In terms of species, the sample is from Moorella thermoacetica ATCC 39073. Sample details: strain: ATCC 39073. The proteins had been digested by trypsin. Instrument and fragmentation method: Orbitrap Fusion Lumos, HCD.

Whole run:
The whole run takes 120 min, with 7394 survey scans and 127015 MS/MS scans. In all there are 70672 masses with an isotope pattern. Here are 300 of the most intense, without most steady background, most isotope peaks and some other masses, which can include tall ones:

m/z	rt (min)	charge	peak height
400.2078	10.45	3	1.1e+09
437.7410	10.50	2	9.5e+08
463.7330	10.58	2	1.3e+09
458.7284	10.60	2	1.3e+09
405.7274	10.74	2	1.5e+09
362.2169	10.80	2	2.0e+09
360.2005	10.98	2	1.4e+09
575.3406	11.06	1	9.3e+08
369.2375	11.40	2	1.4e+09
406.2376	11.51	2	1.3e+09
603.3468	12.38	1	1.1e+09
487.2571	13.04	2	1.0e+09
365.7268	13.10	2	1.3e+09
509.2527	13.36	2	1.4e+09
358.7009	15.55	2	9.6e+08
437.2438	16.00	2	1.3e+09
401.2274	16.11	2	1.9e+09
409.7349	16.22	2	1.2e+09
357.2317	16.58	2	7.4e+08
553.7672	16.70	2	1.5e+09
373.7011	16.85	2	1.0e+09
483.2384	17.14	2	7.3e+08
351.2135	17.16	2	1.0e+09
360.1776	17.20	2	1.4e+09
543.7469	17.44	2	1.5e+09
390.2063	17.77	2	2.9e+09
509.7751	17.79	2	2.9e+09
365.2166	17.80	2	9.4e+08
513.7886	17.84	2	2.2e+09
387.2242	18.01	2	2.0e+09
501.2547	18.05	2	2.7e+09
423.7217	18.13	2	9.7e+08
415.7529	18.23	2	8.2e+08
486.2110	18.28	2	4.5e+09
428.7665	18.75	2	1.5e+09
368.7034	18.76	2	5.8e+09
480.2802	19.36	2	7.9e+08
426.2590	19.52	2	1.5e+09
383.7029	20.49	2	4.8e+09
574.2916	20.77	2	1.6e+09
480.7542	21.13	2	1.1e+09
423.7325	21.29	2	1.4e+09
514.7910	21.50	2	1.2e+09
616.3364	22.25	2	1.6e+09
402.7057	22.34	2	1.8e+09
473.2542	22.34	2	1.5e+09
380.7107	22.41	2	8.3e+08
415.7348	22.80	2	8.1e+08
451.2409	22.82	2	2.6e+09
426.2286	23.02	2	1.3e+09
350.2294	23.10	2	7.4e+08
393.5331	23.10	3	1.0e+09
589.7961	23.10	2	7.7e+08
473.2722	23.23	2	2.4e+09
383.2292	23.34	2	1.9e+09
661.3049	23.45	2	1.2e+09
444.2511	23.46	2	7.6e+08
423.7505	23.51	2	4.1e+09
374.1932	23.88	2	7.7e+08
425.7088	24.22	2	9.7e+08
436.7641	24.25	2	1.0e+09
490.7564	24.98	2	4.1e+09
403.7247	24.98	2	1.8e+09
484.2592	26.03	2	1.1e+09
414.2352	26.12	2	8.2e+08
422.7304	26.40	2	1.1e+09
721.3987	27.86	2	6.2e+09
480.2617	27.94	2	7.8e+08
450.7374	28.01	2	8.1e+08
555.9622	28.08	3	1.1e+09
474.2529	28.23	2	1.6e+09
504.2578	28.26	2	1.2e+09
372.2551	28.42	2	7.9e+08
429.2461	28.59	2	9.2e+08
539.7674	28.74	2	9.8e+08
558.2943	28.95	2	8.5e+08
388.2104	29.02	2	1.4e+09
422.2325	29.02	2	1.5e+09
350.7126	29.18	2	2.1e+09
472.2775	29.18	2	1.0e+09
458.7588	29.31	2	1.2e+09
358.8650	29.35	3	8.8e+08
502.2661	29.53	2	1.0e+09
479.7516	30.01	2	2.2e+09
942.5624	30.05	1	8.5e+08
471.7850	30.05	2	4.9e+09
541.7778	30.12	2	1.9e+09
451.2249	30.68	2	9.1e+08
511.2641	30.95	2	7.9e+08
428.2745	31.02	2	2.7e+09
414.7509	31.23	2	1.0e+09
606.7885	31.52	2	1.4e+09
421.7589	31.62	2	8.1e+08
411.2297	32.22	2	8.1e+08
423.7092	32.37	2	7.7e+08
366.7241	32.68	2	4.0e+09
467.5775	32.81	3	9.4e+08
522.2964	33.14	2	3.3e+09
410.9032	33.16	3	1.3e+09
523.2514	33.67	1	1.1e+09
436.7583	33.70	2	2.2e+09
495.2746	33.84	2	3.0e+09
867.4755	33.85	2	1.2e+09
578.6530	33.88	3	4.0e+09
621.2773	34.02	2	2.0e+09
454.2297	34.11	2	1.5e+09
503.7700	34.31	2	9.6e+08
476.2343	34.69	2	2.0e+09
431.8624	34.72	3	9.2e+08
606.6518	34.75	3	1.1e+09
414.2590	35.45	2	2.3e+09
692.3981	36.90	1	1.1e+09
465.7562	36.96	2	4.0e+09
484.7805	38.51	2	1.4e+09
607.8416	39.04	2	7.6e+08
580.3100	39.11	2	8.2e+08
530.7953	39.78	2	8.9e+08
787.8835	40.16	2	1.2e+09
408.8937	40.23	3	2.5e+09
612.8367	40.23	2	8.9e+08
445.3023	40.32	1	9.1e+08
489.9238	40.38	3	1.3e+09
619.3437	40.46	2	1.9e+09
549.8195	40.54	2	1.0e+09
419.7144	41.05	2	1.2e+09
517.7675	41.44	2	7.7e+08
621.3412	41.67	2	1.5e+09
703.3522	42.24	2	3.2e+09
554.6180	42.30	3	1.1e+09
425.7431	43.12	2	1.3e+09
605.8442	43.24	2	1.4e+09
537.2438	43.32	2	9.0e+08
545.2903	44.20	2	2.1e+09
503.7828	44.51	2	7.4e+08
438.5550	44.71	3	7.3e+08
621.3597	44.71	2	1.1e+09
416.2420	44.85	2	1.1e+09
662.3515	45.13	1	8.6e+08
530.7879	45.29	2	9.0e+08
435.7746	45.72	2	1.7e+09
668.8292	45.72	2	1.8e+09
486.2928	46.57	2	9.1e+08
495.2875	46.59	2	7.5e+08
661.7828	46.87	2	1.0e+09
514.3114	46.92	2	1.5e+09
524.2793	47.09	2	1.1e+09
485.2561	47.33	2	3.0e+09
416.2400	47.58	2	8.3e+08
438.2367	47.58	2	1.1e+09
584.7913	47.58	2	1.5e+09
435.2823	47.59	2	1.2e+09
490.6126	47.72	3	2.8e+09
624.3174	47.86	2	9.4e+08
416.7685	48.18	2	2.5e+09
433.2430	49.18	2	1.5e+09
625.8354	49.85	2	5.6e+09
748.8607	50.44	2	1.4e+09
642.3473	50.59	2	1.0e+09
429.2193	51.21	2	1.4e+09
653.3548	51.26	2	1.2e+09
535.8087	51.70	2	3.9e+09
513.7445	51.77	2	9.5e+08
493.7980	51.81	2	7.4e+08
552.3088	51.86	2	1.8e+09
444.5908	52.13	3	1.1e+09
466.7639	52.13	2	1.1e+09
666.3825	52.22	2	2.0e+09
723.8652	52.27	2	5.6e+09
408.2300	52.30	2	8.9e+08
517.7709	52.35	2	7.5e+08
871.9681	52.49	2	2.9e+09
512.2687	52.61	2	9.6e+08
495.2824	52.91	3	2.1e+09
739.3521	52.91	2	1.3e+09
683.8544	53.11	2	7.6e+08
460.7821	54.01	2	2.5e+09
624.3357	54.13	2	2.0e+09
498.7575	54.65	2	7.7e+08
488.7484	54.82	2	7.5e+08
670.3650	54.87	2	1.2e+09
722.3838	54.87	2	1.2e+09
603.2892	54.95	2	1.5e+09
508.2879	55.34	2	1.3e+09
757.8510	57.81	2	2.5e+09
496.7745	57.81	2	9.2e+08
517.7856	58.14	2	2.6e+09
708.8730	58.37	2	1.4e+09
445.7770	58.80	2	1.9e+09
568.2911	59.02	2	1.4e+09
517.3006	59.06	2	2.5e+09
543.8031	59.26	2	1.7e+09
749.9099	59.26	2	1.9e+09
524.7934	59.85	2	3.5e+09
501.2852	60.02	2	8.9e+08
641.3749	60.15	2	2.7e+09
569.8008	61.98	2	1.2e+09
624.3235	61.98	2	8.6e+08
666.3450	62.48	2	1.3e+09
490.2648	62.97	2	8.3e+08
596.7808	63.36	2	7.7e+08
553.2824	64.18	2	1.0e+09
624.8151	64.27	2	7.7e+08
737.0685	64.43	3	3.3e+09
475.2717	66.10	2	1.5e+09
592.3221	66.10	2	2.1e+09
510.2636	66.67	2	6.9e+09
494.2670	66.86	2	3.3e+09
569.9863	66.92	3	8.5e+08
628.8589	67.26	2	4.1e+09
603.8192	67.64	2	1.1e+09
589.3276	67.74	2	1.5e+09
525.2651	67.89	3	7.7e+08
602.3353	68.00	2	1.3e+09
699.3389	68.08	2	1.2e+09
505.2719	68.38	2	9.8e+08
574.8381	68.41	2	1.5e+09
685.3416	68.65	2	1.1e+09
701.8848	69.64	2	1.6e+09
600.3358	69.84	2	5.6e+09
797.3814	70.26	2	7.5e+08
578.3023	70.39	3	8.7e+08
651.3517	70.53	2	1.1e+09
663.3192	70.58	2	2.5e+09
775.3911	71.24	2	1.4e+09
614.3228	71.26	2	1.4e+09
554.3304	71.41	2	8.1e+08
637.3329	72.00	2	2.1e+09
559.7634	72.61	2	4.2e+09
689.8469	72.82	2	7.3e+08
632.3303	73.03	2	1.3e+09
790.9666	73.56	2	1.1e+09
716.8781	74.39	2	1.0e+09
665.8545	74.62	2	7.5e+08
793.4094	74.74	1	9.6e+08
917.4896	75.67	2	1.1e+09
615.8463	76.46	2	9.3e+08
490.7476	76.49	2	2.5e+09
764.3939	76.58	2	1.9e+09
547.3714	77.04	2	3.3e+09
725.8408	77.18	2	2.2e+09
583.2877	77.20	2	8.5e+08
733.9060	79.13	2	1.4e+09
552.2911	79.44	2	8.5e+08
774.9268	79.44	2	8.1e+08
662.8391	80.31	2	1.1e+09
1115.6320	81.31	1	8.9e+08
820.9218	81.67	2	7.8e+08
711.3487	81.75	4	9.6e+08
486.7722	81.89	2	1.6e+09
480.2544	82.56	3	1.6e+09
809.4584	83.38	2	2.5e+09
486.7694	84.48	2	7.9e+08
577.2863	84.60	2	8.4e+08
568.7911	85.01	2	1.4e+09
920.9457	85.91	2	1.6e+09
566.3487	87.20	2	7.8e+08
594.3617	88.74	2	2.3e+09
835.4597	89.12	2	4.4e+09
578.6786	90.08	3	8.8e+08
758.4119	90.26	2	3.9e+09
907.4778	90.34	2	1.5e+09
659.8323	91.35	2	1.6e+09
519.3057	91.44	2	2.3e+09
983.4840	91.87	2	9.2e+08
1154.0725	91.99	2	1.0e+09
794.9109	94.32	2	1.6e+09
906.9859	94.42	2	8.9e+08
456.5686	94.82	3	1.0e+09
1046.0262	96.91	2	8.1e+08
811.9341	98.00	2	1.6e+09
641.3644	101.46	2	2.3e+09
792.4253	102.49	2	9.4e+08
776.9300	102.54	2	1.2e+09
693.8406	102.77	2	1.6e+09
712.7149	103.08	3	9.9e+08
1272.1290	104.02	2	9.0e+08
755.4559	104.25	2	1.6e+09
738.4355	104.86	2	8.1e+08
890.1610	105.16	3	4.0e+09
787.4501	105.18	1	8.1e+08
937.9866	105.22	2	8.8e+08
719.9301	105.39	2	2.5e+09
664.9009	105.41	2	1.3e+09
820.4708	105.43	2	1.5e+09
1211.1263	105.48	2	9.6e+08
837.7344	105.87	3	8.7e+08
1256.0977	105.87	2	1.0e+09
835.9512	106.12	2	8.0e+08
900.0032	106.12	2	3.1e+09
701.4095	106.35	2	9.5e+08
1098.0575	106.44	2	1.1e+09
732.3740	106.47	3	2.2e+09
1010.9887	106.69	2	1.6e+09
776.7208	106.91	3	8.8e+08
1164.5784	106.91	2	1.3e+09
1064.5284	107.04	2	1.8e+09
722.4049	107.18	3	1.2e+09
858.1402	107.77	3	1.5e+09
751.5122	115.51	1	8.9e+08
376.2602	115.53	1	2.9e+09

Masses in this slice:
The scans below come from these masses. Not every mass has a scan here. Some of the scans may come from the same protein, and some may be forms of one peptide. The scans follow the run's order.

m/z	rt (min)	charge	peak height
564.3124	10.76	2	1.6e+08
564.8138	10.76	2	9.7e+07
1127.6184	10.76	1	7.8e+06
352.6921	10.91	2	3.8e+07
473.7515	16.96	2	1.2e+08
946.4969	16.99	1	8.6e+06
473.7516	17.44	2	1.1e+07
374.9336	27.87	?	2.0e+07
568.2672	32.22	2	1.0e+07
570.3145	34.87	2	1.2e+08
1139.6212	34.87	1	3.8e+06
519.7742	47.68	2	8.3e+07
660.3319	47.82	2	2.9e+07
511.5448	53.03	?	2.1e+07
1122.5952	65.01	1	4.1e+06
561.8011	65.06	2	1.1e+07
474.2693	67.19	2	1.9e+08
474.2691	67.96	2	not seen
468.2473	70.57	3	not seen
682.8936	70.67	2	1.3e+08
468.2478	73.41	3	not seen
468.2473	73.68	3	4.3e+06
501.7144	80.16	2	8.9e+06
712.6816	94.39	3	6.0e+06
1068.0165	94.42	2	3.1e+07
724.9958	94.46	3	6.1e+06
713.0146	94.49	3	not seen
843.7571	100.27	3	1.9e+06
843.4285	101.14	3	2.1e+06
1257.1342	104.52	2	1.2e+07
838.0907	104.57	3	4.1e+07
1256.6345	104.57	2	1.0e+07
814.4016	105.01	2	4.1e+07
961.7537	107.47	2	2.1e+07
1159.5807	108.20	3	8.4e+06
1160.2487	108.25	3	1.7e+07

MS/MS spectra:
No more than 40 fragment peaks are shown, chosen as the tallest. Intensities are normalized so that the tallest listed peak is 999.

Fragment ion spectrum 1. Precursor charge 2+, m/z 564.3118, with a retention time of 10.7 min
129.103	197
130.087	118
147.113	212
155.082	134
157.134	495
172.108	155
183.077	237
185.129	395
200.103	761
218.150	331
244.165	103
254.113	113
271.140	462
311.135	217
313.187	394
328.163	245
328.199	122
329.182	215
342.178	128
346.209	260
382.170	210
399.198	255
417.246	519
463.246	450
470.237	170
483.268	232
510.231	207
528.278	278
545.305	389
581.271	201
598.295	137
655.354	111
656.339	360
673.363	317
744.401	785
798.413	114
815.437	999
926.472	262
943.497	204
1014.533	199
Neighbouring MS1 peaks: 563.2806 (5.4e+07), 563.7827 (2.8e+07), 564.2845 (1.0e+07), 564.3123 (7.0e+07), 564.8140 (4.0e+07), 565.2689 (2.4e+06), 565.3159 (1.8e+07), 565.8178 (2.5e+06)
Match: IAQAAQQAQAK
Certainty: 0.99
From: SLH domain-containing protein (Moth_2088, Q2RGQ8)
Peak annotations: y1-H2O 129.10; y1-NH3 130.09; y1 147.11; a2 157.13; int. AQ-CO 172.11; b2 185.13; int. AQ 200.10; y2 218.15; int. AQA 271.14; b3 313.19; int. AQQ 328.16; y3-H2O 328.20; y3-NH3 329.18; int. AQAA 342.18; y3 346.21; int. QAAQ 399.20; y4 417.25; y5-NH3 528.28; y5 545.31; y6-NH3 656.34; y6 673.36; y7 744.40; y8-NH3 798.41; y8 815.44; y9-NH3 926.47; y9 943.50; y10 1014.53

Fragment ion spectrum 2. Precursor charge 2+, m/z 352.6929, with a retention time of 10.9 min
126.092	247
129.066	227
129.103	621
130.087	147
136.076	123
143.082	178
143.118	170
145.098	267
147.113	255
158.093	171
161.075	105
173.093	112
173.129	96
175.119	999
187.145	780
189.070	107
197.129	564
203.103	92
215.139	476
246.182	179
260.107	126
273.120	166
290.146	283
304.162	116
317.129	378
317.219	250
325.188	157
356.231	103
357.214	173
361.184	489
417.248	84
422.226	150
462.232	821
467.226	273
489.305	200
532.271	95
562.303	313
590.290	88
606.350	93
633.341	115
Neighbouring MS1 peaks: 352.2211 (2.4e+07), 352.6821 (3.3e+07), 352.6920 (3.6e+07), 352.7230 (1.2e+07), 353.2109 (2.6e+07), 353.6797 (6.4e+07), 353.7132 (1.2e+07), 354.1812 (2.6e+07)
Match: AAGMQVK
Certainty: 0.90
From: SLH domain-containing protein (Moth_2088, Q2RGQ8)
Peak annotations: y1-H2O 129.10; y1-NH3 130.09; b2 143.08; y1 147.11; y2 246.18; y3-H2O 356.23; y3-NH3 357.21; y5 562.30; y6 633.34

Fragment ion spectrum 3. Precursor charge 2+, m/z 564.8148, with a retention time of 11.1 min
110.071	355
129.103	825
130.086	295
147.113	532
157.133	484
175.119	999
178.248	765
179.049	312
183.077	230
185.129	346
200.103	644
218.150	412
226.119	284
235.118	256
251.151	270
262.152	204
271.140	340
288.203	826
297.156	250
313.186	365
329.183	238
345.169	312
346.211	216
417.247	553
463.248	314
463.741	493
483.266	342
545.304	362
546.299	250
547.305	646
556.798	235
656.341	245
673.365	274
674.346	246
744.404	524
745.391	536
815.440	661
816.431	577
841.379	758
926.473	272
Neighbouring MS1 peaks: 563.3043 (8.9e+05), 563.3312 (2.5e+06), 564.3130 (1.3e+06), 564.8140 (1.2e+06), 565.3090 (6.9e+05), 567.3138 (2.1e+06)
Match: IAQAAQQAQAK isolated at M+1
Certainty: 0.99
From: SLH domain-containing protein (Moth_2088, Q2RGQ8)
Peak annotations: y1-H2O 129.10; y1-NH3 130.09; y1 147.11; a2 157.13; b2 185.13; y2 218.15; int. AQA 271.14; b3 313.19; y3-NH3 329.18; y3 346.21; y4 417.25; y9-NH3++ 463.74; y5 545.30; y6-NH3 656.34; y6 673.37; y7 744.40; y8 815.44; y9-NH3 926.47

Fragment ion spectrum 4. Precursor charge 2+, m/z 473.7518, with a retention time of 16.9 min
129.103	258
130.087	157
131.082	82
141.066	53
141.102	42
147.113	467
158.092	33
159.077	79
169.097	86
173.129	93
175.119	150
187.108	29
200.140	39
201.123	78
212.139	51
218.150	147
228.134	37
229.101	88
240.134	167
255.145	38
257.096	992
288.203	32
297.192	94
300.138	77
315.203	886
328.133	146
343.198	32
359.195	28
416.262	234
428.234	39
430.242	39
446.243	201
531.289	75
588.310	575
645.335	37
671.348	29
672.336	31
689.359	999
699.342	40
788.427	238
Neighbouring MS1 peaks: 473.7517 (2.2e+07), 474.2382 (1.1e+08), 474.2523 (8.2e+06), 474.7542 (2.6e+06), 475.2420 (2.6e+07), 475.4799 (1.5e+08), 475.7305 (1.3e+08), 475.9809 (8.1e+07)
Match: GTVTGDQLR
Certainty: 0.99
From: SLH domain-containing protein (Moth_2088, Q2RGQ8)
Peak annotations: a2 131.08; b2-H2O 141.07; y1-NH3 158.09; b2 159.08; int. TV-CO 173.13; y1 175.12; int. TV 201.12; b3-H2O 240.13; y2 288.20; b4 359.20; y3 416.26; y4 531.29; y5 588.31; y6-H2O 671.35; y6-NH3 672.34; y6 689.36; y7 788.43

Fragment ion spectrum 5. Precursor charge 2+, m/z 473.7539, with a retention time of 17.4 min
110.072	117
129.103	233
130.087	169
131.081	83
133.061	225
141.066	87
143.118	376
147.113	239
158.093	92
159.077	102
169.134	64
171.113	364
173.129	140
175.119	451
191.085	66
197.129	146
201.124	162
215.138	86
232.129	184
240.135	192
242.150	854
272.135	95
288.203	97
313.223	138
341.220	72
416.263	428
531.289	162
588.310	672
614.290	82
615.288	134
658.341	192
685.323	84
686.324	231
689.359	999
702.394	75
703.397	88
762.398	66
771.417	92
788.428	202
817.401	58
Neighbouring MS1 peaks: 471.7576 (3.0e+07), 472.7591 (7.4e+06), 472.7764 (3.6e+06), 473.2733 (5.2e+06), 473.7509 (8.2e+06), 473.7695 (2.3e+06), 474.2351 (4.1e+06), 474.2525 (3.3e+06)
Same precursor as scan 4. The peaks in common include scan 4's b2, y1, y2, y3, y4, y5, y6 and y7.
Match: GTVTGDQLR
Certainty: 0.99
From: SLH domain-containing protein (Moth_2088, Q2RGQ8)
Peak annotations: a2 131.08; b2-H2O 141.07; y1-NH3 158.09; b2 159.08; int. TV-CO 173.13; y1 175.12; int. TV 201.12; b3-H2O 240.14; int. QL 242.15; y2 288.20; y3 416.26; y4 531.29; y5 588.31; y6 689.36; y7 788.43

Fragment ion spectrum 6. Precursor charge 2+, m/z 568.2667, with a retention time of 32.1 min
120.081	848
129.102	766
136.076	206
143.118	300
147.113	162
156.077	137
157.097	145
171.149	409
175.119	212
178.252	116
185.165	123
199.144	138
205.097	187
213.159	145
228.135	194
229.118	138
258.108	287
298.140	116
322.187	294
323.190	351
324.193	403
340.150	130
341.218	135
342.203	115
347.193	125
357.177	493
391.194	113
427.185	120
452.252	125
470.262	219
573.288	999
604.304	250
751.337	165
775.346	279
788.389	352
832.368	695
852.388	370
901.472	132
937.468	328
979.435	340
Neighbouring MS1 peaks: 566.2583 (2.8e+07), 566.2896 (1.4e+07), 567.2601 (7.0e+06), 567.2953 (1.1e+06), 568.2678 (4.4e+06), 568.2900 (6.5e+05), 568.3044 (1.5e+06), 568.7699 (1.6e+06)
Match: GVFGSDPEAEK
Certainty: 0.99
From: SLH domain-containing protein (Moth_2088, Q2RGQ8)
Peak annotations: immonium F 120.08; a2 129.10; y1 147.11; b2 157.10; int. PEA 298.14; y3 347.19; int. PEAE 427.19; y5 573.29; y7 775.35; y8 832.37; y9 979.44

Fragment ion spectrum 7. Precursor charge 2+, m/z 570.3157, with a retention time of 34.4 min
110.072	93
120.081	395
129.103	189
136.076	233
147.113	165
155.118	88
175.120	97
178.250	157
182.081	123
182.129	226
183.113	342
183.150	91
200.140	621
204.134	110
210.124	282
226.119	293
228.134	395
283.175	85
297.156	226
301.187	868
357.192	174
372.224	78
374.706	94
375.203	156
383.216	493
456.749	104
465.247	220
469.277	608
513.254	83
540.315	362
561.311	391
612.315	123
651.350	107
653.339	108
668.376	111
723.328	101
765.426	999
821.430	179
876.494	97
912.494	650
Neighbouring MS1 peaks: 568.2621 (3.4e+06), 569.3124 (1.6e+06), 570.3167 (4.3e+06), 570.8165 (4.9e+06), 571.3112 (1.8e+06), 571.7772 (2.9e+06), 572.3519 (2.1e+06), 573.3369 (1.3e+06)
Match: QVFPQAPAPGK
Certainty: 0.99
From: SLH domain-containing protein (Moth_2088, Q2RGQ8)
Peak annotations: immonium F 120.08; y1-H2O 129.10; y1 147.11; a2 200.14; y2 204.13; b2-H2O 210.12; int. PQ 226.12; b2 228.13; y3-H2O 283.18; int. PQA 297.16; y3 301.19; b3-H2O 357.19; y4 372.22; y8-NH3++ 374.71; b3 375.20; y8++ 383.22; y9++ 456.75; int. PQAPA 465.25; y5 469.28; y6 540.32; parent-H2O++ 561.31; y7-NH3 651.35; b6-H2O 653.34; y7 668.38; y8 765.43; b8-H2O 821.43; y9 912.49

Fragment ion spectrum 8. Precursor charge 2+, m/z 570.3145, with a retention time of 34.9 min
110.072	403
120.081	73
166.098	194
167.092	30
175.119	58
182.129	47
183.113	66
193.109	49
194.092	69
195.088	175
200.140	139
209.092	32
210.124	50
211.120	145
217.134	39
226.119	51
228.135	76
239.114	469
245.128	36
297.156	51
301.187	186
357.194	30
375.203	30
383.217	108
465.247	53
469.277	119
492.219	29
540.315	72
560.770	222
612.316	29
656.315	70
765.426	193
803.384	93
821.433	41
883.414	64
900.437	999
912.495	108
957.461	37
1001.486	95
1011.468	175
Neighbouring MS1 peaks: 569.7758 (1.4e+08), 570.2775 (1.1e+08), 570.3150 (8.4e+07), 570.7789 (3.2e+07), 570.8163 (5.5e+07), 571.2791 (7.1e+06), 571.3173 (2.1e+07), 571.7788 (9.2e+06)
Same precursor as scan 7. Shared peaks include that scan's b2, b3, y3, y5, y6, y8, y8++ and y9.
Match: QVFPQAPAPGK
Certainty: 0.99
From: SLH domain-containing protein (Moth_2088, Q2RGQ8)
Peak annotations: immonium F 120.08; a2 200.14; b2-H2O 210.12; int. APG 226.12; b2 228.14; int. PQA 297.16; y3 301.19; b3-H2O 357.19; b3 375.20; y8++ 383.22; int. PQAPA 465.25; y5 469.28; y6 540.32; y8 765.43; b8-H2O 821.43; y9 912.50

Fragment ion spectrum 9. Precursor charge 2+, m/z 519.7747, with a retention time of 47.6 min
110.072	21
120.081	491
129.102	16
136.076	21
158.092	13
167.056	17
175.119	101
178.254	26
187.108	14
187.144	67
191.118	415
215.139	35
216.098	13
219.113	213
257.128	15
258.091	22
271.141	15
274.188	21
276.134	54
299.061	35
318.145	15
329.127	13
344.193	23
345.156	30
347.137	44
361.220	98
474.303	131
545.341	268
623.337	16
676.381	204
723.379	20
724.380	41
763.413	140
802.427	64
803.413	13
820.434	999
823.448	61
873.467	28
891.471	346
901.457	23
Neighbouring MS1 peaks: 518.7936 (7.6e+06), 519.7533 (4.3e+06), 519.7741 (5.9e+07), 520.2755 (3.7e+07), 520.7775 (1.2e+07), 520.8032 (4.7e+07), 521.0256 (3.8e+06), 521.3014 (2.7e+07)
Match: FAGSMAISVR
Certainty: 0.99
From: SLH domain-containing protein (Moth_2088, Q2RGQ8)
Peak annotations: immonium F 120.08; y1-NH3 158.09; y1 175.12; int. SV 187.11; a2 191.12; int. AGS 216.10; b2 219.11; y2 274.19; b3 276.13; y3-NH3 344.19; b4-H2O 345.16; int. AGSM 347.14; y3 361.22; y4 474.30; y5 545.34; y6 676.38; y7 763.41; y8-H2O 802.43; y8-NH3 803.41; y8 820.43; y9-H2O 873.47; y9 891.47

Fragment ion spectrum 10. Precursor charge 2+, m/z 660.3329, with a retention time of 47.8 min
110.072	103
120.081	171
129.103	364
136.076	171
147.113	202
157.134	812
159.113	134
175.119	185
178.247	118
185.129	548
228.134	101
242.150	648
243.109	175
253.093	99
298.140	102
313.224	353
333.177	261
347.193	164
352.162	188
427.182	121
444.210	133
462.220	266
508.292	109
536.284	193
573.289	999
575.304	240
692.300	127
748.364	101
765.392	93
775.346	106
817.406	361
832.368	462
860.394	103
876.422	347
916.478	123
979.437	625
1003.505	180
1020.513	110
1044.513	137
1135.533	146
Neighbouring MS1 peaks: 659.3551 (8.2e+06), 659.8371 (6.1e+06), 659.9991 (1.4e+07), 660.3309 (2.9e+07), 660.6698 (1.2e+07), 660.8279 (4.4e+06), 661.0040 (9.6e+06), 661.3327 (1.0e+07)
Compared with scan 6, this peptide measures about 184.13 Da heavier. The peaks in common include that scan's y1, y3, y5, y7, y8 and y9.
Match: LAGVFGSDPEAEK
Certainty: 0.90
From: SLH domain-containing protein (Moth_2088, Q2RGQ8)
Peak annotations: immonium F 120.08; y1-H2O 129.10; y1 147.11; a2 157.13; b2 185.13; int. AGV 228.13; b3 242.15; int. PEA 298.14; y3 347.19; int. PEAE 427.18; y5 573.29; y7 775.35; y8 832.37; y9 979.44; y11 1135.53

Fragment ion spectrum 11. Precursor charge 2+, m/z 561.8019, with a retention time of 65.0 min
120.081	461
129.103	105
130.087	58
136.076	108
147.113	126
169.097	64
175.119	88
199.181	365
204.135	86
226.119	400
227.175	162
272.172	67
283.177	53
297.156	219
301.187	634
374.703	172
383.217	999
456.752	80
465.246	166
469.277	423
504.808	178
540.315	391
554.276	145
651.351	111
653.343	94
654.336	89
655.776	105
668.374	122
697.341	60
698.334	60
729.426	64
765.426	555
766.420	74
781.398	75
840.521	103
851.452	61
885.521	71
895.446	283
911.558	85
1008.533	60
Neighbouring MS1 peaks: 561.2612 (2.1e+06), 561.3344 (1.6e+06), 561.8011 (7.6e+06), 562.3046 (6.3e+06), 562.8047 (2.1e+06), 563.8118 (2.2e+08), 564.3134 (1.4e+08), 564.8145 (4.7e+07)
Compared with scan 8, the neutral mass is about 17.03 Da lighter. Recurring here: that scan's y3, y5, y6, y8 and y8++.
Match: (pyro)-QVFPQAPAPGK
Certainty: 0.99
From: SLH domain-containing protein (Moth_2088, Q2RGQ8)
Peak annotations: immonium F 120.08; y1-H2O 129.10; y1-NH3 130.09; y1 147.11; int. AP 169.10; y2 204.14; int. PQ 226.12; y3-H2O 283.18; int. PQA 297.16; y3 301.19; y8-NH3++ 374.70; y8++ 383.22; y9++ 456.75; int. PQAPA 465.25; y5 469.28; y6 540.32; y7-NH3 651.35; y7 668.37; y8 765.43
Apparently also in the isolation window: ILNQVFTMR (2+, m/z 561.31): y1 175.12; b2 227.18; y4 554.28; y5 653.34; y6 781.40; y7 895.45; y8 1008.53

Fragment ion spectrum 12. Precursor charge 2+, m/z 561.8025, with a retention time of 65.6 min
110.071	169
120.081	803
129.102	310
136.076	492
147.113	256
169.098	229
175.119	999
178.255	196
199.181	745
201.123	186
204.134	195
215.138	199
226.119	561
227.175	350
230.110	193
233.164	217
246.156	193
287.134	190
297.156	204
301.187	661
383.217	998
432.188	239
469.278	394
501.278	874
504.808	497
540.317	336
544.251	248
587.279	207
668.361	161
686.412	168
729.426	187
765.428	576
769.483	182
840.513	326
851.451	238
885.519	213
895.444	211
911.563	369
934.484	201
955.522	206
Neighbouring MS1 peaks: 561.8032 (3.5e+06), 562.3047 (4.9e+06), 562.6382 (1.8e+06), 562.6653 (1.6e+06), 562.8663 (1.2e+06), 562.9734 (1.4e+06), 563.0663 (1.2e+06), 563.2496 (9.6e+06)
Same precursor as scan 11. Shared peaks include that scan's y1, y2, y3, y5, y6, y8 and y8++.
Match: (pyro)-QVFPQAPAPGK
Certainty: 0.99
From: SLH domain-containing protein (Moth_2088, Q2RGQ8)
Peak annotations: immonium F 120.08; y1-H2O 129.10; y1 147.11; y2 204.13; int. APG 226.12; int. PQA 297.16; y3 301.19; y8++ 383.22; y5 469.28; y6 540.32; y8 765.43

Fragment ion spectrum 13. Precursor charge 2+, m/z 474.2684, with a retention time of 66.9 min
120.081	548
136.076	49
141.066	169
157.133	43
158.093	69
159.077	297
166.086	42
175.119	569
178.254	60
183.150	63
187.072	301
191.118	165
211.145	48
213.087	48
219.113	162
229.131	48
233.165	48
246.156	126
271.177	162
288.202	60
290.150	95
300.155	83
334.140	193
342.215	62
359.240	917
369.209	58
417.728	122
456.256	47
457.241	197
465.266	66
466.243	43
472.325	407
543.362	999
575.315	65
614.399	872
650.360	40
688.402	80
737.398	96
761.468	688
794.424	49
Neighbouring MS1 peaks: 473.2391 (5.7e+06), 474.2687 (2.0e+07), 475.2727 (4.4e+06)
Match: GEFAALLAR
Certainty: 0.99
From: SLH domain-containing protein (Moth_2088, Q2RGQ8)
Peak annotations: immonium F 120.08; y1-NH3 158.09; a2 159.08; y1 175.12; b2 187.07; int. FA-CO 191.12; int. FA 219.11; y2-NH3 229.13; y2 246.16; int. FAA 290.15; b3 334.14; y3-NH3 342.22; y3 359.24; parent-H2O++ 465.27; y4 472.33; y5 543.36; y6 614.40; y7 761.47

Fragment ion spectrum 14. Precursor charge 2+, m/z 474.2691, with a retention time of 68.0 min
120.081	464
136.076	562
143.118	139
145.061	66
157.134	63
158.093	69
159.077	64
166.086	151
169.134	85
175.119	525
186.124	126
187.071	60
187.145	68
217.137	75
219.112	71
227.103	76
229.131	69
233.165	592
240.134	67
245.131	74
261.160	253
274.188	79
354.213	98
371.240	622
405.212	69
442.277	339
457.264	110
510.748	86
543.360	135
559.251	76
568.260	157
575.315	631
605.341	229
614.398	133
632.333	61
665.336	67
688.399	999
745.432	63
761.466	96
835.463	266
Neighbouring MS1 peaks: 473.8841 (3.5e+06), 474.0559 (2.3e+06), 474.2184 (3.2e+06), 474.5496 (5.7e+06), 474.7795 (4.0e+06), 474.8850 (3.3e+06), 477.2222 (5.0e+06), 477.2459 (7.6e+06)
Same precursor as scan 13. Recurring here: that scan's b2, y1, y5, y6 and y7.
Match: GEFAALLAR
Certainty: 0.99
From: SLH domain-containing protein (Moth_2088, Q2RGQ8)
Peak annotations: immonium F 120.08; y1-NH3 158.09; a2 159.08; y1 175.12; b2 187.07; y2-NH3 229.13; y5 543.36; y6 614.40; y7 761.47

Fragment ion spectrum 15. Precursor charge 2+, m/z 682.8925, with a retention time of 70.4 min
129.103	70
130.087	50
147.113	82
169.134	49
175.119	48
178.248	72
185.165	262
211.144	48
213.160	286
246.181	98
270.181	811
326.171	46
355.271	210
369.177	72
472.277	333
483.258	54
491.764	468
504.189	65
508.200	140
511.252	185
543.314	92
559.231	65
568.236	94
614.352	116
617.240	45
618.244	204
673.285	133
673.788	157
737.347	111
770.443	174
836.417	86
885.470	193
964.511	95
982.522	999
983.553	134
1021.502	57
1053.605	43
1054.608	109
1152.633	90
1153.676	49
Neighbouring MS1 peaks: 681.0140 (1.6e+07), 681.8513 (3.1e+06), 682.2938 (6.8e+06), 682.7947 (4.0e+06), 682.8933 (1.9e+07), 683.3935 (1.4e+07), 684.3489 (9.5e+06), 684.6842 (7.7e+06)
Match: VLGLPDGVAAPEVK
Certainty: 0.99
From: SLH domain-containing protein (Moth_2088, Q2RGQ8)
Peak annotations: y1-H2O 129.10; y1-NH3 130.09; y1 147.11; a2 185.17; int. LP 211.14; b2 213.16; y2 246.18; b3 270.18; int. LPD 326.17; int. PDGV 369.18; y4 472.28; y10++ 491.76; int. PDGVAA 511.25; y5 543.31; y6 614.35; y8 770.44; y9 885.47; y10-H2O 964.51; y10 982.52; y12 1152.63

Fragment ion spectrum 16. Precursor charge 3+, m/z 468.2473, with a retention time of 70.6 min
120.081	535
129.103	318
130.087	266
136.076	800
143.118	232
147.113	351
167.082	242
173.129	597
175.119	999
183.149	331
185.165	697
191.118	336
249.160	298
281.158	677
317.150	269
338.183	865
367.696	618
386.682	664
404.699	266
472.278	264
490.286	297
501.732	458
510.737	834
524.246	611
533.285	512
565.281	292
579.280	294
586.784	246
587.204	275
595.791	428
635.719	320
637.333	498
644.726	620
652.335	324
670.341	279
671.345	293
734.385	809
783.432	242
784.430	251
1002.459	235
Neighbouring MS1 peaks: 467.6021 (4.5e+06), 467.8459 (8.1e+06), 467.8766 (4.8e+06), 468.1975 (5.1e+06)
Match: VLGLPDGVAAPEVK, carrying a calcium ion in place of two protons (+37.947 Da) at an undetermined site
Certainty: 0.40
From: SLH domain-containing protein (Moth_2088, Q2RGQ8), if the peptide is right
Peak annotations: y1-H2O 129.10; y1-NH3 130.09; y1 147.11; a2 185.17; y4 472.28; y10-H2O++ 501.73; y10++ 510.74; y12-H2O++ 586.78; y12++ 595.79; y13++ 652.34; y10-H2O 1002.46

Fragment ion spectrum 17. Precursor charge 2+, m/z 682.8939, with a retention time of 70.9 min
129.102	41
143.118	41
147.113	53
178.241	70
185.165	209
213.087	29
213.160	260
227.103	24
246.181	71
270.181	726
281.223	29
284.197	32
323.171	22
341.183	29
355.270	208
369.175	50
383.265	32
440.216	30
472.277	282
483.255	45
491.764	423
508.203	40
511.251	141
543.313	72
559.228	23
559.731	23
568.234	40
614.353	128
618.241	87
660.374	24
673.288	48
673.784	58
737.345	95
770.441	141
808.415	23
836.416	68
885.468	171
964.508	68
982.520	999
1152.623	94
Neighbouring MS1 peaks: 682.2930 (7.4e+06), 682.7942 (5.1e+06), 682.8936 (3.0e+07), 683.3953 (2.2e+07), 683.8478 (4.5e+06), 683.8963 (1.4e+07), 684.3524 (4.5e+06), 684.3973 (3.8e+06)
Same precursor as scan 15 and at about the same time. The peaks in common include that scan's y4, y5, y6, y8, y9, y10, y10++ and y12.
Match: VLGLPDGVAAPEVK
Certainty: 0.99
From: SLH domain-containing protein (Moth_2088, Q2RGQ8)
Peak annotations: y1-H2O 129.10; y1 147.11; a2 185.17; int. PD 213.09; b2 213.16; int. PE 227.10; y2 246.18; b3 270.18; int. LGL 284.20; a4 355.27; int. PDGV 369.18; b4 383.27; int. PDGVA 440.22; y4 472.28; y10-NH3++ 483.26; y10++ 491.76; int. PDGVAA 511.25; y5 543.31; y6 614.35; y8 770.44; y9 885.47; y10-H2O 964.51; y10 982.52; y12 1152.62

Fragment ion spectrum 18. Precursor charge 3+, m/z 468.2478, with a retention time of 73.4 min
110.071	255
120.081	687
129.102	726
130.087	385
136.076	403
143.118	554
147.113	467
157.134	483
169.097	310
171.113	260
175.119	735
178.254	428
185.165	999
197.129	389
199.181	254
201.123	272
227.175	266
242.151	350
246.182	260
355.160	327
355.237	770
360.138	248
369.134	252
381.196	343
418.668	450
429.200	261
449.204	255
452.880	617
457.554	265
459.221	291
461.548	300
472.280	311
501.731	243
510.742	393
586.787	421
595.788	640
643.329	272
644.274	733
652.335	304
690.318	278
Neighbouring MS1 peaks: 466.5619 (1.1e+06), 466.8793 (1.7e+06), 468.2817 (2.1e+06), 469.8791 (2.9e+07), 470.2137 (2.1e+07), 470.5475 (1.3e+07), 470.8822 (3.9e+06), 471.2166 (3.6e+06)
Against scan 17, the neutral mass is about 37.95 Da heavier. The peaks in common include scan 17's y1, y2 and y4. Moved by the same mass, divided by the ion's charge: that scan's y10++ to 510.74.
Match: VLGLPDGVAAPEVK with a calcium ion in place of two protons (+37.947 Da) (unlocalised)
Certainty: 0.90
From: SLH domain-containing protein (Moth_2088, Q2RGQ8)
Peak annotations: y1-H2O 129.10; y1-NH3 130.09; y1 147.11; a2 185.17; int. VAA 242.15; y2 246.18; y4 472.28; y10-H2O++ 501.73; y10++ 510.74; y12-H2O++ 586.79; y12++ 595.79; y13-H2O++ 643.33; y13++ 652.34; b7 690.32

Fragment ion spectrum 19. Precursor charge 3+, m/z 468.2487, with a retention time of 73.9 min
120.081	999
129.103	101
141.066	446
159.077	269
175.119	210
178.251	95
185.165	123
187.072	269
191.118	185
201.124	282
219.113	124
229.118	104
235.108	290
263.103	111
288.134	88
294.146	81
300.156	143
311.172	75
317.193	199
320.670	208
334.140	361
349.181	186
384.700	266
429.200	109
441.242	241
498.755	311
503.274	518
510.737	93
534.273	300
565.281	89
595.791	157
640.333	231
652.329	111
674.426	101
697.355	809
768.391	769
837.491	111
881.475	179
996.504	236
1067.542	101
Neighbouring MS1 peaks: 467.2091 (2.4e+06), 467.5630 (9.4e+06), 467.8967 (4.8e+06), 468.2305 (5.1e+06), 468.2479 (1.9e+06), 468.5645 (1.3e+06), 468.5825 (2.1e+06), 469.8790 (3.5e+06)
Match: VLGLPDGVAAPEVK plus a potassium ion in place of a proton (+37.956 Da), site not determined
Certainty: 0.35
Alternatives: VYGVIVSC(cam)GHRR, 0.05
More than one sequence is compatible with the scan.
From: SLH domain-containing protein (Moth_2088, Q2RGQ8), if the peptide is right
Peak annotations (best match): y1-H2O 129.10; a2 185.17; y10++ 510.74; y12++ 595.79; y13++ 652.33

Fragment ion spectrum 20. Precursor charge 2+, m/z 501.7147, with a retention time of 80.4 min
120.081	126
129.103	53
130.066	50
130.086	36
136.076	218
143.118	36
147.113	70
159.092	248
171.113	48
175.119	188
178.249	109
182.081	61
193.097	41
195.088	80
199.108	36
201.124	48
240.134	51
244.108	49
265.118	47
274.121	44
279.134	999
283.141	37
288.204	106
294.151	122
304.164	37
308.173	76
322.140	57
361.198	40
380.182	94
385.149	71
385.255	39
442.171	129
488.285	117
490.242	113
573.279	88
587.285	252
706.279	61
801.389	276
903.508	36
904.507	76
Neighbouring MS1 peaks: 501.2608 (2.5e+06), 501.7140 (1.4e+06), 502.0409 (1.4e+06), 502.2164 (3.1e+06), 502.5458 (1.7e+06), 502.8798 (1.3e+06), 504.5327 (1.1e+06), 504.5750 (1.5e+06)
Match: ESWGYTPY
Certainty: 0.55
From: SLH domain-containing protein (Moth_2088, Q2RGQ8), if the peptide is right
Peak annotations: immonium Y 136.08; immonium W 159.09; int. TP-CO 171.11; y1 182.08; int. TP 199.11; int. WG 244.11; int. YT 265.12; int. SW 274.12; y2 279.13; int. GYT 322.14; y3 380.18; b3-H2O 385.15; b4-H2O 442.17; b6-H2O 706.28

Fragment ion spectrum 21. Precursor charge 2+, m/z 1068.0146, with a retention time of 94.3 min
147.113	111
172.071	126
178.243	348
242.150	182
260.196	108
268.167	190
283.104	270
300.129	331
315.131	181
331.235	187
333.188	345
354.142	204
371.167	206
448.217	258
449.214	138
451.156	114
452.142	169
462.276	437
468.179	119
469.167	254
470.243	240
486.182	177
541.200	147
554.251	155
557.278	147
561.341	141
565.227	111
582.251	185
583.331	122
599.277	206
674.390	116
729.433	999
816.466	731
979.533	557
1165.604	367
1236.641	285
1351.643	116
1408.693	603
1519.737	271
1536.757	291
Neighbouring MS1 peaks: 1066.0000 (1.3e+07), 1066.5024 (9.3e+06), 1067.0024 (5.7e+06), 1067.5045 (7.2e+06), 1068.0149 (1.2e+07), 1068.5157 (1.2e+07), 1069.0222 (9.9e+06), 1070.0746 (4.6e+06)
Match: GNQADIQGDAWYSPAVMALK
Certainty: 0.99
From: SLH domain-containing protein (Moth_2088, Q2RGQ8)
Peak annotations: y1 147.11; b2 172.07; int. IQ 242.15; y2 260.20; int. PAV 268.17; b3-NH3 283.10; b3 300.13; int. QAD 315.13; y3 331.24; b4-NH3 354.14; b4 371.17; y4 462.28; b5-H2O 468.18; b5-NH3 469.17; int. PAVMA 470.24; y5 561.34; b6-NH3 582.25; int. PAVMAL 583.33; b6 599.28; y7 729.43; y8 816.47; y9 979.53; y10 1165.60; y11 1236.64; y13 1408.69; y14-NH3 1519.74; y14 1536.76

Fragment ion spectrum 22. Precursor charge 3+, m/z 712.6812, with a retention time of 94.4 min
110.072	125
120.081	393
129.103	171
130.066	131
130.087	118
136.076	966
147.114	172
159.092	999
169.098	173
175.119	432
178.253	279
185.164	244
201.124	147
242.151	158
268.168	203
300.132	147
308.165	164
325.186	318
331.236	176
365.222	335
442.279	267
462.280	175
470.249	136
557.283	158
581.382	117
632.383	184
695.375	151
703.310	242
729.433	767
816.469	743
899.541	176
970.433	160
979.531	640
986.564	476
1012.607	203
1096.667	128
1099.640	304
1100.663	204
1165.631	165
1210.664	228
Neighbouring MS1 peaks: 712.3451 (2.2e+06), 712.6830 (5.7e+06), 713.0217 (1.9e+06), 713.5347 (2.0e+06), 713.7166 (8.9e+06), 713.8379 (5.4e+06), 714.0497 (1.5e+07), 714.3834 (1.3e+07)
Match: GNQADIQGDAWYSPAVMALK isolated at M+1
Certainty: 0.90
From: SLH domain-containing protein (Moth_2088, Q2RGQ8)
Peak annotations: y1-H2O 129.10; y1-NH3 130.09; immonium Y 136.08; y1 147.11; immonium W 159.09; int. PA 169.10; int. IQ 242.15; int. PAV 268.17; b3 300.13; y3 331.24; y7++ 365.22; y4 462.28; int. PAVMA 470.25; y6 632.38; y7 729.43; y8 816.47; b10 970.43; y9 979.53

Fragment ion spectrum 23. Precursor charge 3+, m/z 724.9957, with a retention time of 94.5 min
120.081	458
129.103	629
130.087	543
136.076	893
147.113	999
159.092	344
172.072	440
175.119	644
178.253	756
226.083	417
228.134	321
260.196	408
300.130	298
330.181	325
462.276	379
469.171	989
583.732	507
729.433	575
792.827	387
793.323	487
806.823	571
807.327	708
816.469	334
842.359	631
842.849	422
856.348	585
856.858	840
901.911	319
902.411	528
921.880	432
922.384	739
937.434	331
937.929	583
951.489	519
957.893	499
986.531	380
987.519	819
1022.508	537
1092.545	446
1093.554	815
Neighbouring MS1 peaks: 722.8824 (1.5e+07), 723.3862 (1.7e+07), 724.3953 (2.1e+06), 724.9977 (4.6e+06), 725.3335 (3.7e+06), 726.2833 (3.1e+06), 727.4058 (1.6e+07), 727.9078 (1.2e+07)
Match: GNQADIQGDAWYSPAVMALK with a calcium ion in place of two protons (+37.947 Da) (unlocalised)
Certainty: 0.40
From: SLH domain-containing protein (Moth_2088, Q2RGQ8), if the peptide is right
Peak annotations: y1-H2O 129.10; y1-NH3 130.09; immonium Y 136.08; y1 147.11; immonium W 159.09; b2 172.07; y2 260.20; b3 300.13; y4 462.28; b5-NH3 469.17; y7 729.43; y8 816.47; y16++ 901.91; y16++ isotope 902.41; y17++ 937.43; y17++ isotope 937.93

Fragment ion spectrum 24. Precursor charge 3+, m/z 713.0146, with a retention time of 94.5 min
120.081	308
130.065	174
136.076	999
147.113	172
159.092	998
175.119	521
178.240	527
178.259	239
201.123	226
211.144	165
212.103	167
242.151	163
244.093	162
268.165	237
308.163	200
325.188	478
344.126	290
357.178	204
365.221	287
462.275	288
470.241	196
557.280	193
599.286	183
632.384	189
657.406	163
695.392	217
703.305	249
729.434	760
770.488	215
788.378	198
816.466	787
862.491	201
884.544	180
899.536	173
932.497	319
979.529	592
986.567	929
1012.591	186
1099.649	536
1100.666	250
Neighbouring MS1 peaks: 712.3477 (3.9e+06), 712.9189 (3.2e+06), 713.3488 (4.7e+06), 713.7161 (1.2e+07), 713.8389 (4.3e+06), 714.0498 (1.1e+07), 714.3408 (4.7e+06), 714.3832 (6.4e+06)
Match: GNQADIQGDAWYSPAVMALK isolated at M+2
Certainty: 0.90
From: SLH domain-containing protein (Moth_2088, Q2RGQ8)
Peak annotations: immonium Y 136.08; y1 147.11; immonium W 159.09; int. GDA 244.09; int. PAV 268.17; int. DIQ 357.18; y7++ 365.22; y4 462.28; int. PAVMA 470.24; y6 632.38; y7 729.43; y8 816.47; y9 979.53

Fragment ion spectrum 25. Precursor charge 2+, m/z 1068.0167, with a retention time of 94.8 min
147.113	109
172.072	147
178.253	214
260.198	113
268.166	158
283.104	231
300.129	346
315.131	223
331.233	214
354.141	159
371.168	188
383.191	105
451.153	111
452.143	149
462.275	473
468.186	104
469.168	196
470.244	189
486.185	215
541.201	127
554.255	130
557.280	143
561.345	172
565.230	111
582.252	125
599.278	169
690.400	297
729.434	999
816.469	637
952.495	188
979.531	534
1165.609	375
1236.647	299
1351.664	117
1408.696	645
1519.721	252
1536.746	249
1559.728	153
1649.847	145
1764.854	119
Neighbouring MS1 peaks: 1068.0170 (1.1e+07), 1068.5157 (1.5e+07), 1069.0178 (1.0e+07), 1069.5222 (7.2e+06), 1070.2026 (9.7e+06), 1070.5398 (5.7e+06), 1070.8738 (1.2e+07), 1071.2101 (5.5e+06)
The same precursor as scan 21 and at about the same time. The peaks in common include that scan's y5, y7, y8, y9, y10, y11, y13 and y14.
Match: GNQADIQGDAWYSPAVMALK
Certainty: 0.99
From: SLH domain-containing protein (Moth_2088, Q2RGQ8)
Peak annotations: y1 147.11; b2 172.07; y2 260.20; int. PAV 268.17; b3-NH3 283.10; b3 300.13; int. QAD 315.13; y3 331.23; b4-NH3 354.14; b4 371.17; y4 462.28; b5-H2O 468.19; b5-NH3 469.17; int. PAVMA 470.24; y5 561.35; b6-NH3 582.25; b6 599.28; y7 729.43; y8 816.47; y9 979.53; y10 1165.61; y11 1236.65; y12 1351.66; y13 1408.70; y14-NH3 1519.72; y14 1536.75; y15 1649.85; y16 1764.85

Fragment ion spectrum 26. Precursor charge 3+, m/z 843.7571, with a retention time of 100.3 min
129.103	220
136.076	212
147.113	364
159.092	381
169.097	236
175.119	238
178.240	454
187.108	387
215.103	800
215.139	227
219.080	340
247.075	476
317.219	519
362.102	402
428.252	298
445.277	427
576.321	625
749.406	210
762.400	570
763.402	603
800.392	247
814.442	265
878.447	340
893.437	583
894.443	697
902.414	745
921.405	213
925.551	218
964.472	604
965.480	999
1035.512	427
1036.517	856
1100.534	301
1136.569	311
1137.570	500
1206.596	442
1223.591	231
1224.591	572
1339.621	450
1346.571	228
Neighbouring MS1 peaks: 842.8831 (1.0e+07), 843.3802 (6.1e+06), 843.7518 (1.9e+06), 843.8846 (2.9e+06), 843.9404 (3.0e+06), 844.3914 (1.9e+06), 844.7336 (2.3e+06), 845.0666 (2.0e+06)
Match: GYPDGGLHTDQPVSLLEAAVM(ox)VSR isolated at M+1
Certainty: 0.55
From: SLH domain-containing protein (Moth_2088, Q2RGQ8), if the peptide is right
Peak annotations: immonium Y 136.08; y1 175.12; y7 749.41; y8-CH4SO 814.44; y8 878.45

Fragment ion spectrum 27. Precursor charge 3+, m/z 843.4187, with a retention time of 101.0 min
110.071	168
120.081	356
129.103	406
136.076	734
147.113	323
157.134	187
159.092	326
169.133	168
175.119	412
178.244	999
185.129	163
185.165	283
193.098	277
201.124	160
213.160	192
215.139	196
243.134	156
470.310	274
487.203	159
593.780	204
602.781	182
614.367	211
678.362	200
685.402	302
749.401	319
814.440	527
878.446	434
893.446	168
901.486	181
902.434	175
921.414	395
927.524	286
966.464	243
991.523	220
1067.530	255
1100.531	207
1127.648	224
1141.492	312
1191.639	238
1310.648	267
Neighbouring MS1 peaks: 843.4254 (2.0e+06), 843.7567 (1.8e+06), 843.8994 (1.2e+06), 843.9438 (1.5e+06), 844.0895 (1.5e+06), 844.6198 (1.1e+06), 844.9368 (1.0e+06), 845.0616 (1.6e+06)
Match: GYPDGGLHTDQPVSLLEAAVM(ox)VSR
Certainty: 0.90
From: SLH domain-containing protein (Moth_2088, Q2RGQ8)
Peak annotations: immonium H 110.07; immonium Y 136.08; y1 175.12; a2 193.10; y6-CH4SO 614.37; y6 678.36; y7-CH4SO 685.40; y7 749.40; y8-CH4SO 814.44; y8 878.45; y9-CH4SO 927.52; y9 991.52; y11-CH4SO 1127.65; b11 1141.49; y11 1191.64

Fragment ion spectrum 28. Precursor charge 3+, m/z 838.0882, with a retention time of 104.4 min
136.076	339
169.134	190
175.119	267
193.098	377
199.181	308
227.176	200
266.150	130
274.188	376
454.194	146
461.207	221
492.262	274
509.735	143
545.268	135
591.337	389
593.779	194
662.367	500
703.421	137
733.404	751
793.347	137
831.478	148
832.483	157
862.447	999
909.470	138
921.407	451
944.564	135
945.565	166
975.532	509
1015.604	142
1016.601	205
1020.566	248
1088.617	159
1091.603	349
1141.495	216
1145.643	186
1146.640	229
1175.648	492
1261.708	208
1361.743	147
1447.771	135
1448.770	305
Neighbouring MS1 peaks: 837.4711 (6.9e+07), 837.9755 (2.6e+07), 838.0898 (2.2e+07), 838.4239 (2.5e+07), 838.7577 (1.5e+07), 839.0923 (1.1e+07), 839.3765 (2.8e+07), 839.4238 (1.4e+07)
Compared with scan 27, the neutral mass is about 15.99 Da lighter. Recurring here: that scan's b11 and y1. Moved by the same mass: that scan's y6 to 662.37, y7 to 733.40, y8 to 862.45, y9 to 975.53, y11 to 1175.65.
Match: GYPDGGLHTDQPVSLLEAAVMVSR
Certainty: 0.90
From: SLH domain-containing protein (Moth_2088, Q2RGQ8)
Peak annotations: immonium Y 136.08; y1 175.12; a2 193.10; int. LL-CO 199.18; int. LL 227.18; y4 492.26; y6 662.37; y7 733.40; y8 862.45; y9 975.53; y10 1088.62; b11 1141.50; y11 1175.65

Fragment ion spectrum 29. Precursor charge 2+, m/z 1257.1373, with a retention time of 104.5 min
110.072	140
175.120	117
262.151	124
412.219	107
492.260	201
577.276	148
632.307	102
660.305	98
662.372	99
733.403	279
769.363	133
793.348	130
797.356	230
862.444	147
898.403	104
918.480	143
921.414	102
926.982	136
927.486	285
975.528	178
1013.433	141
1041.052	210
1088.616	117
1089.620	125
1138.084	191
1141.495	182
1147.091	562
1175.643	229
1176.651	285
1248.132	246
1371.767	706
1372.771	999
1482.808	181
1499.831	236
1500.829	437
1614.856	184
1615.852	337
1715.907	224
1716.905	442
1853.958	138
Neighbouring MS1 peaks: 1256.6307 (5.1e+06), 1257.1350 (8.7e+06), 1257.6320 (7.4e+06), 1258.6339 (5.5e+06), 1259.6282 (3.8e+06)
Match: GYPDGGLHTDQPVSLLEAAVMVSR isolated at M+1
Certainty: 0.99
From: SLH domain-containing protein (Moth_2088, Q2RGQ8)
Peak annotations: immonium H 110.07; y1 175.12; y2 262.15; int. QPVS 412.22; y4 492.26; int. PDGGLH 577.28; a7 632.31; b7 660.31; y6 662.37; y7 733.40; b15++ 769.36; b8 797.36; y8 862.44; b9 898.40; y17-NH3++ 918.48; y17++ 926.98; y17++ isotope 927.49; y9 975.53; b10 1013.43; y10 1088.62; y10 isotope 1089.62; y22-NH3++ 1138.08; b11 1141.50; y11 1175.64; y11 isotope 1176.65; parent-NH3++ 1248.13; y13 1371.77; y13 isotope 1372.77; y14-NH3 1482.81; y14 1499.83; y14 isotope 1500.83; y15 1614.86; y15 isotope 1615.85; y16 1715.91; y16 isotope 1716.91

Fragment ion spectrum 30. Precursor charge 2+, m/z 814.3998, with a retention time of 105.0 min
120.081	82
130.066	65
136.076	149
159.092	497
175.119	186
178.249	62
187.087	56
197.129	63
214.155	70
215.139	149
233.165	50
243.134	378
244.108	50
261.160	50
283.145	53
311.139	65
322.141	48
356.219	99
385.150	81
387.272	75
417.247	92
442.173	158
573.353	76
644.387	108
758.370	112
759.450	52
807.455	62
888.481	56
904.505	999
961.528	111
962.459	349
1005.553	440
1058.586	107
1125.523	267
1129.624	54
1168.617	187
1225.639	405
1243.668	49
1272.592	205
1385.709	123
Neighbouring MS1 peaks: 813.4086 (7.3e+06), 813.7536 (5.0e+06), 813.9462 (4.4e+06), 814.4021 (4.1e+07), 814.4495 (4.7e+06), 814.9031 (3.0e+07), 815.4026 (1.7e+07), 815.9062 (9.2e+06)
Match: ESWGYTPYAWLVR
Certainty: 0.99
From: SLH domain-containing protein (Moth_2088, Q2RGQ8)
Peak annotations: immonium Y 136.08; immonium W 159.09; y1 175.12; int. WG 244.11; int. GYT 322.14; b3-H2O 385.15; y3 387.27; b4-H2O 442.17; y4 573.35; y5 644.39; y6 807.46; y7 904.51; y8 1005.55; y9 1168.62; y10 1225.64
Apparently also in the isolation window: QIAANAGLEGSVIVER (2+, m/z 813.95): y8 888.48; y10 1058.59; y11 1129.62; y12 1243.67

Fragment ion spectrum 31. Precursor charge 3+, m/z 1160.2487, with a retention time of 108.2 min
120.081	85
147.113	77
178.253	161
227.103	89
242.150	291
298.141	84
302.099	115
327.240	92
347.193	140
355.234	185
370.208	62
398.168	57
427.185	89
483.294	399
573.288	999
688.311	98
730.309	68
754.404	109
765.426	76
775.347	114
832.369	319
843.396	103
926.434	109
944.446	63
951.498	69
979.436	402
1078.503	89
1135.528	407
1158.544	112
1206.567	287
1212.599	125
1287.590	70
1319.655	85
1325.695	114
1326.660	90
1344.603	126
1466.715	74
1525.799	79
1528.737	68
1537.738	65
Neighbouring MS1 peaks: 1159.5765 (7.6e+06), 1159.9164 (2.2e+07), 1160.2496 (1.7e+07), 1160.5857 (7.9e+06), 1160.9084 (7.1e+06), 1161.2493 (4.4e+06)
Match: AGLLQPGQDAGGFLTVDEGIAFLAGVFGSDPEAEK isolated at M+2
Certainty: 0.99
From: SLH domain-containing protein (Moth_2088, Q2RGQ8)
Peak annotations: immonium F 120.08; y1 147.11; int. PE 227.10; b3 242.15; int. PEA 298.14; int. DEG 302.10; a4 327.24; y3 347.19; b4 355.23; int. PGQD 398.17; int. PEAE 427.19; b5 483.29; y5 573.29; y6 688.31; b8 765.43; y7 775.35; y8 832.37; b10 951.50; y9 979.44; y10 1078.50; y11 1135.53; y12 1206.57; b13 1212.60; y13 1319.66; b14 1325.70; y14 1466.72; b16 1525.80; y15 1537.74

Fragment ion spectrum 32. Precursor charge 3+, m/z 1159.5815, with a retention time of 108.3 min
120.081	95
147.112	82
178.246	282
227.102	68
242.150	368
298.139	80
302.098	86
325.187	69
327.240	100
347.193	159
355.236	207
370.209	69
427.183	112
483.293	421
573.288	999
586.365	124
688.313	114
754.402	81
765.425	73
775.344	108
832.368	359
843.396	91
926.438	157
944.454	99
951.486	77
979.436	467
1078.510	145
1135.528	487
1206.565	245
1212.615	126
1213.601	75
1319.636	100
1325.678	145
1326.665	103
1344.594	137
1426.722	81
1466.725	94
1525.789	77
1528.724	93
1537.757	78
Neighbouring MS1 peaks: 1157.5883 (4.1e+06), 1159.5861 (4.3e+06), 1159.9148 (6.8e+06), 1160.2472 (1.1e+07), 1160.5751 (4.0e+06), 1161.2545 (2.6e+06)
Compared with scan 10, this peptide measures about 2157.07 Da heavier. Recurring here: scan 10's y1, y3, y5, y7, y8, y9 and y11.
Match: AGLLQPGQDAGGFLTVDEGIAFLAGVFGSDPEAEK
Certainty: 0.99
From: SLH domain-containing protein (Moth_2088, Q2RGQ8)
Peak annotations: immonium F 120.08; y1 147.11; int. PE 227.10; b3 242.15; int. PEA 298.14; int. DEG 302.10; a4 327.24; y3 347.19; b4 355.24; int. PEAE 427.18; b5 483.29; y5 573.29; y6 688.31; b8 765.43; y7 775.34; y8 832.37; b10 951.49; y9 979.44; y10 1078.51; y11 1135.53; y12 1206.57; b13 1212.62; y13 1319.64; b14 1325.68; b15 1426.72; y14 1466.73; b16 1525.79; y15 1537.76

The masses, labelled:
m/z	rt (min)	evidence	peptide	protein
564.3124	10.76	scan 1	IAQAAQQAQAK	SLH domain-containing protein (Q2RGQ8)
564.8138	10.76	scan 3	IAQAAQQAQAK isolated at M+1	SLH domain-containing protein (Q2RGQ8)
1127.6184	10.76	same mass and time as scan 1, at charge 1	IAQAAQQAQAK	SLH domain-containing protein (Q2RGQ8)
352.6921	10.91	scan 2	AAGMQVK	SLH domain-containing protein (Q2RGQ8)
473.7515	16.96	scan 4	GTVTGDQLR	SLH domain-containing protein (Q2RGQ8)
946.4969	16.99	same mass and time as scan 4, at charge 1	GTVTGDQLR	SLH domain-containing protein (Q2RGQ8)
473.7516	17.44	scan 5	GTVTGDQLR	SLH domain-containing protein (Q2RGQ8)
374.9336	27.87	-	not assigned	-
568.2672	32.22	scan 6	GVFGSDPEAEK	SLH domain-containing protein (Q2RGQ8)
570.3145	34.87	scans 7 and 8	QVFPQAPAPGK	SLH domain-containing protein (Q2RGQ8)
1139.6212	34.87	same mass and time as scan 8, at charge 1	QVFPQAPAPGK	SLH domain-containing protein (Q2RGQ8)
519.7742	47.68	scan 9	FAGSMAISVR	SLH domain-containing protein (Q2RGQ8)
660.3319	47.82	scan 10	LAGVFGSDPEAEK	SLH domain-containing protein (Q2RGQ8)
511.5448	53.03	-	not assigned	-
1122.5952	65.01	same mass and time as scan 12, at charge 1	(pyro)-QVFPQAPAPGK	SLH domain-containing protein (Q2RGQ8)
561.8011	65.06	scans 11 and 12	(pyro)-QVFPQAPAPGK	SLH domain-containing protein (Q2RGQ8)
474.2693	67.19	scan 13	GEFAALLAR	SLH domain-containing protein (Q2RGQ8)
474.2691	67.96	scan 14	GEFAALLAR	SLH domain-containing protein (Q2RGQ8)
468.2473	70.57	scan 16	VLGLPDGVAAPEVK plus a calcium ion in place of two protons (+37.947 Da), site not determined (only a guess)	SLH domain-containing protein (Q2RGQ8), if the peptide is right
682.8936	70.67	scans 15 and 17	VLGLPDGVAAPEVK	SLH domain-containing protein (Q2RGQ8)
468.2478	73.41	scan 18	VLGLPDGVAAPEVK with a calcium ion in place of two protons (+37.947 Da) (unlocalised)	SLH domain-containing protein (Q2RGQ8)
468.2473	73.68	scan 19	VLGLPDGVAAPEVK and a potassium ion in place of a proton (+37.956 Da), position not fixed by the fragments (only a guess)	SLH domain-containing protein (Q2RGQ8), if the peptide is right
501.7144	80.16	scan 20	ESWGYTPY (uncertain)	SLH domain-containing protein (Q2RGQ8), if the peptide is right
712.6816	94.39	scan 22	GNQADIQGDAWYSPAVMALK isolated at M+1	SLH domain-containing protein (Q2RGQ8)
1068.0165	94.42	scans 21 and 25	GNQADIQGDAWYSPAVMALK	SLH domain-containing protein (Q2RGQ8)
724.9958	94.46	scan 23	GNQADIQGDAWYSPAVMALK, carrying a calcium ion in place of two protons (+37.947 Da) at an undetermined site (only a guess)	SLH domain-containing protein (Q2RGQ8), if the peptide is right
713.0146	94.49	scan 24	GNQADIQGDAWYSPAVMALK isolated at M+2	SLH domain-containing protein (Q2RGQ8)
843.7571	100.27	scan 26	GYPDGGLHTDQPVSLLEAAVM(ox)VSR isolated at M+1 (uncertain)	SLH domain-containing protein (Q2RGQ8), if the peptide is right
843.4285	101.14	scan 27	GYPDGGLHTDQPVSLLEAAVM(ox)VSR	SLH domain-containing protein (Q2RGQ8)
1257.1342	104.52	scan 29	GYPDGGLHTDQPVSLLEAAVMVSR isolated at M+1	SLH domain-containing protein (Q2RGQ8)
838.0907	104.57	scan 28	GYPDGGLHTDQPVSLLEAAVMVSR	SLH domain-containing protein (Q2RGQ8)
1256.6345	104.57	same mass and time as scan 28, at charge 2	GYPDGGLHTDQPVSLLEAAVMVSR	SLH domain-containing protein (Q2RGQ8)
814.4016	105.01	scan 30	ESWGYTPYAWLVR	SLH domain-containing protein (Q2RGQ8)
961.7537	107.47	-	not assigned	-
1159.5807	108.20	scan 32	AGLLQPGQDAGGFLTVDEGIAFLAGVFGSDPEAEK	SLH domain-containing protein (Q2RGQ8)
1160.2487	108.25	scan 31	AGLLQPGQDAGGFLTVDEGIAFLAGVFGSDPEAEK isolated at M+2	SLH domain-containing protein (Q2RGQ8)

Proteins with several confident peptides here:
- Scans 1, 2, 3, 4, 5, 6, 7, 8, 9, 10, 11, 12, 13, 14, 15, 17, 18, 21, 22, 24, 25, 27, 28, 29, 30, 31 and 32: 13 peptides of SLH domain-containing protein (Moth_2088, Q2RGQ8). These scans cover residues 25-44, 49-84, 91-128, 134-192 and 198-207 of its 468 residues. Scans 16, 19, 20, 23 and 26 may belong here too.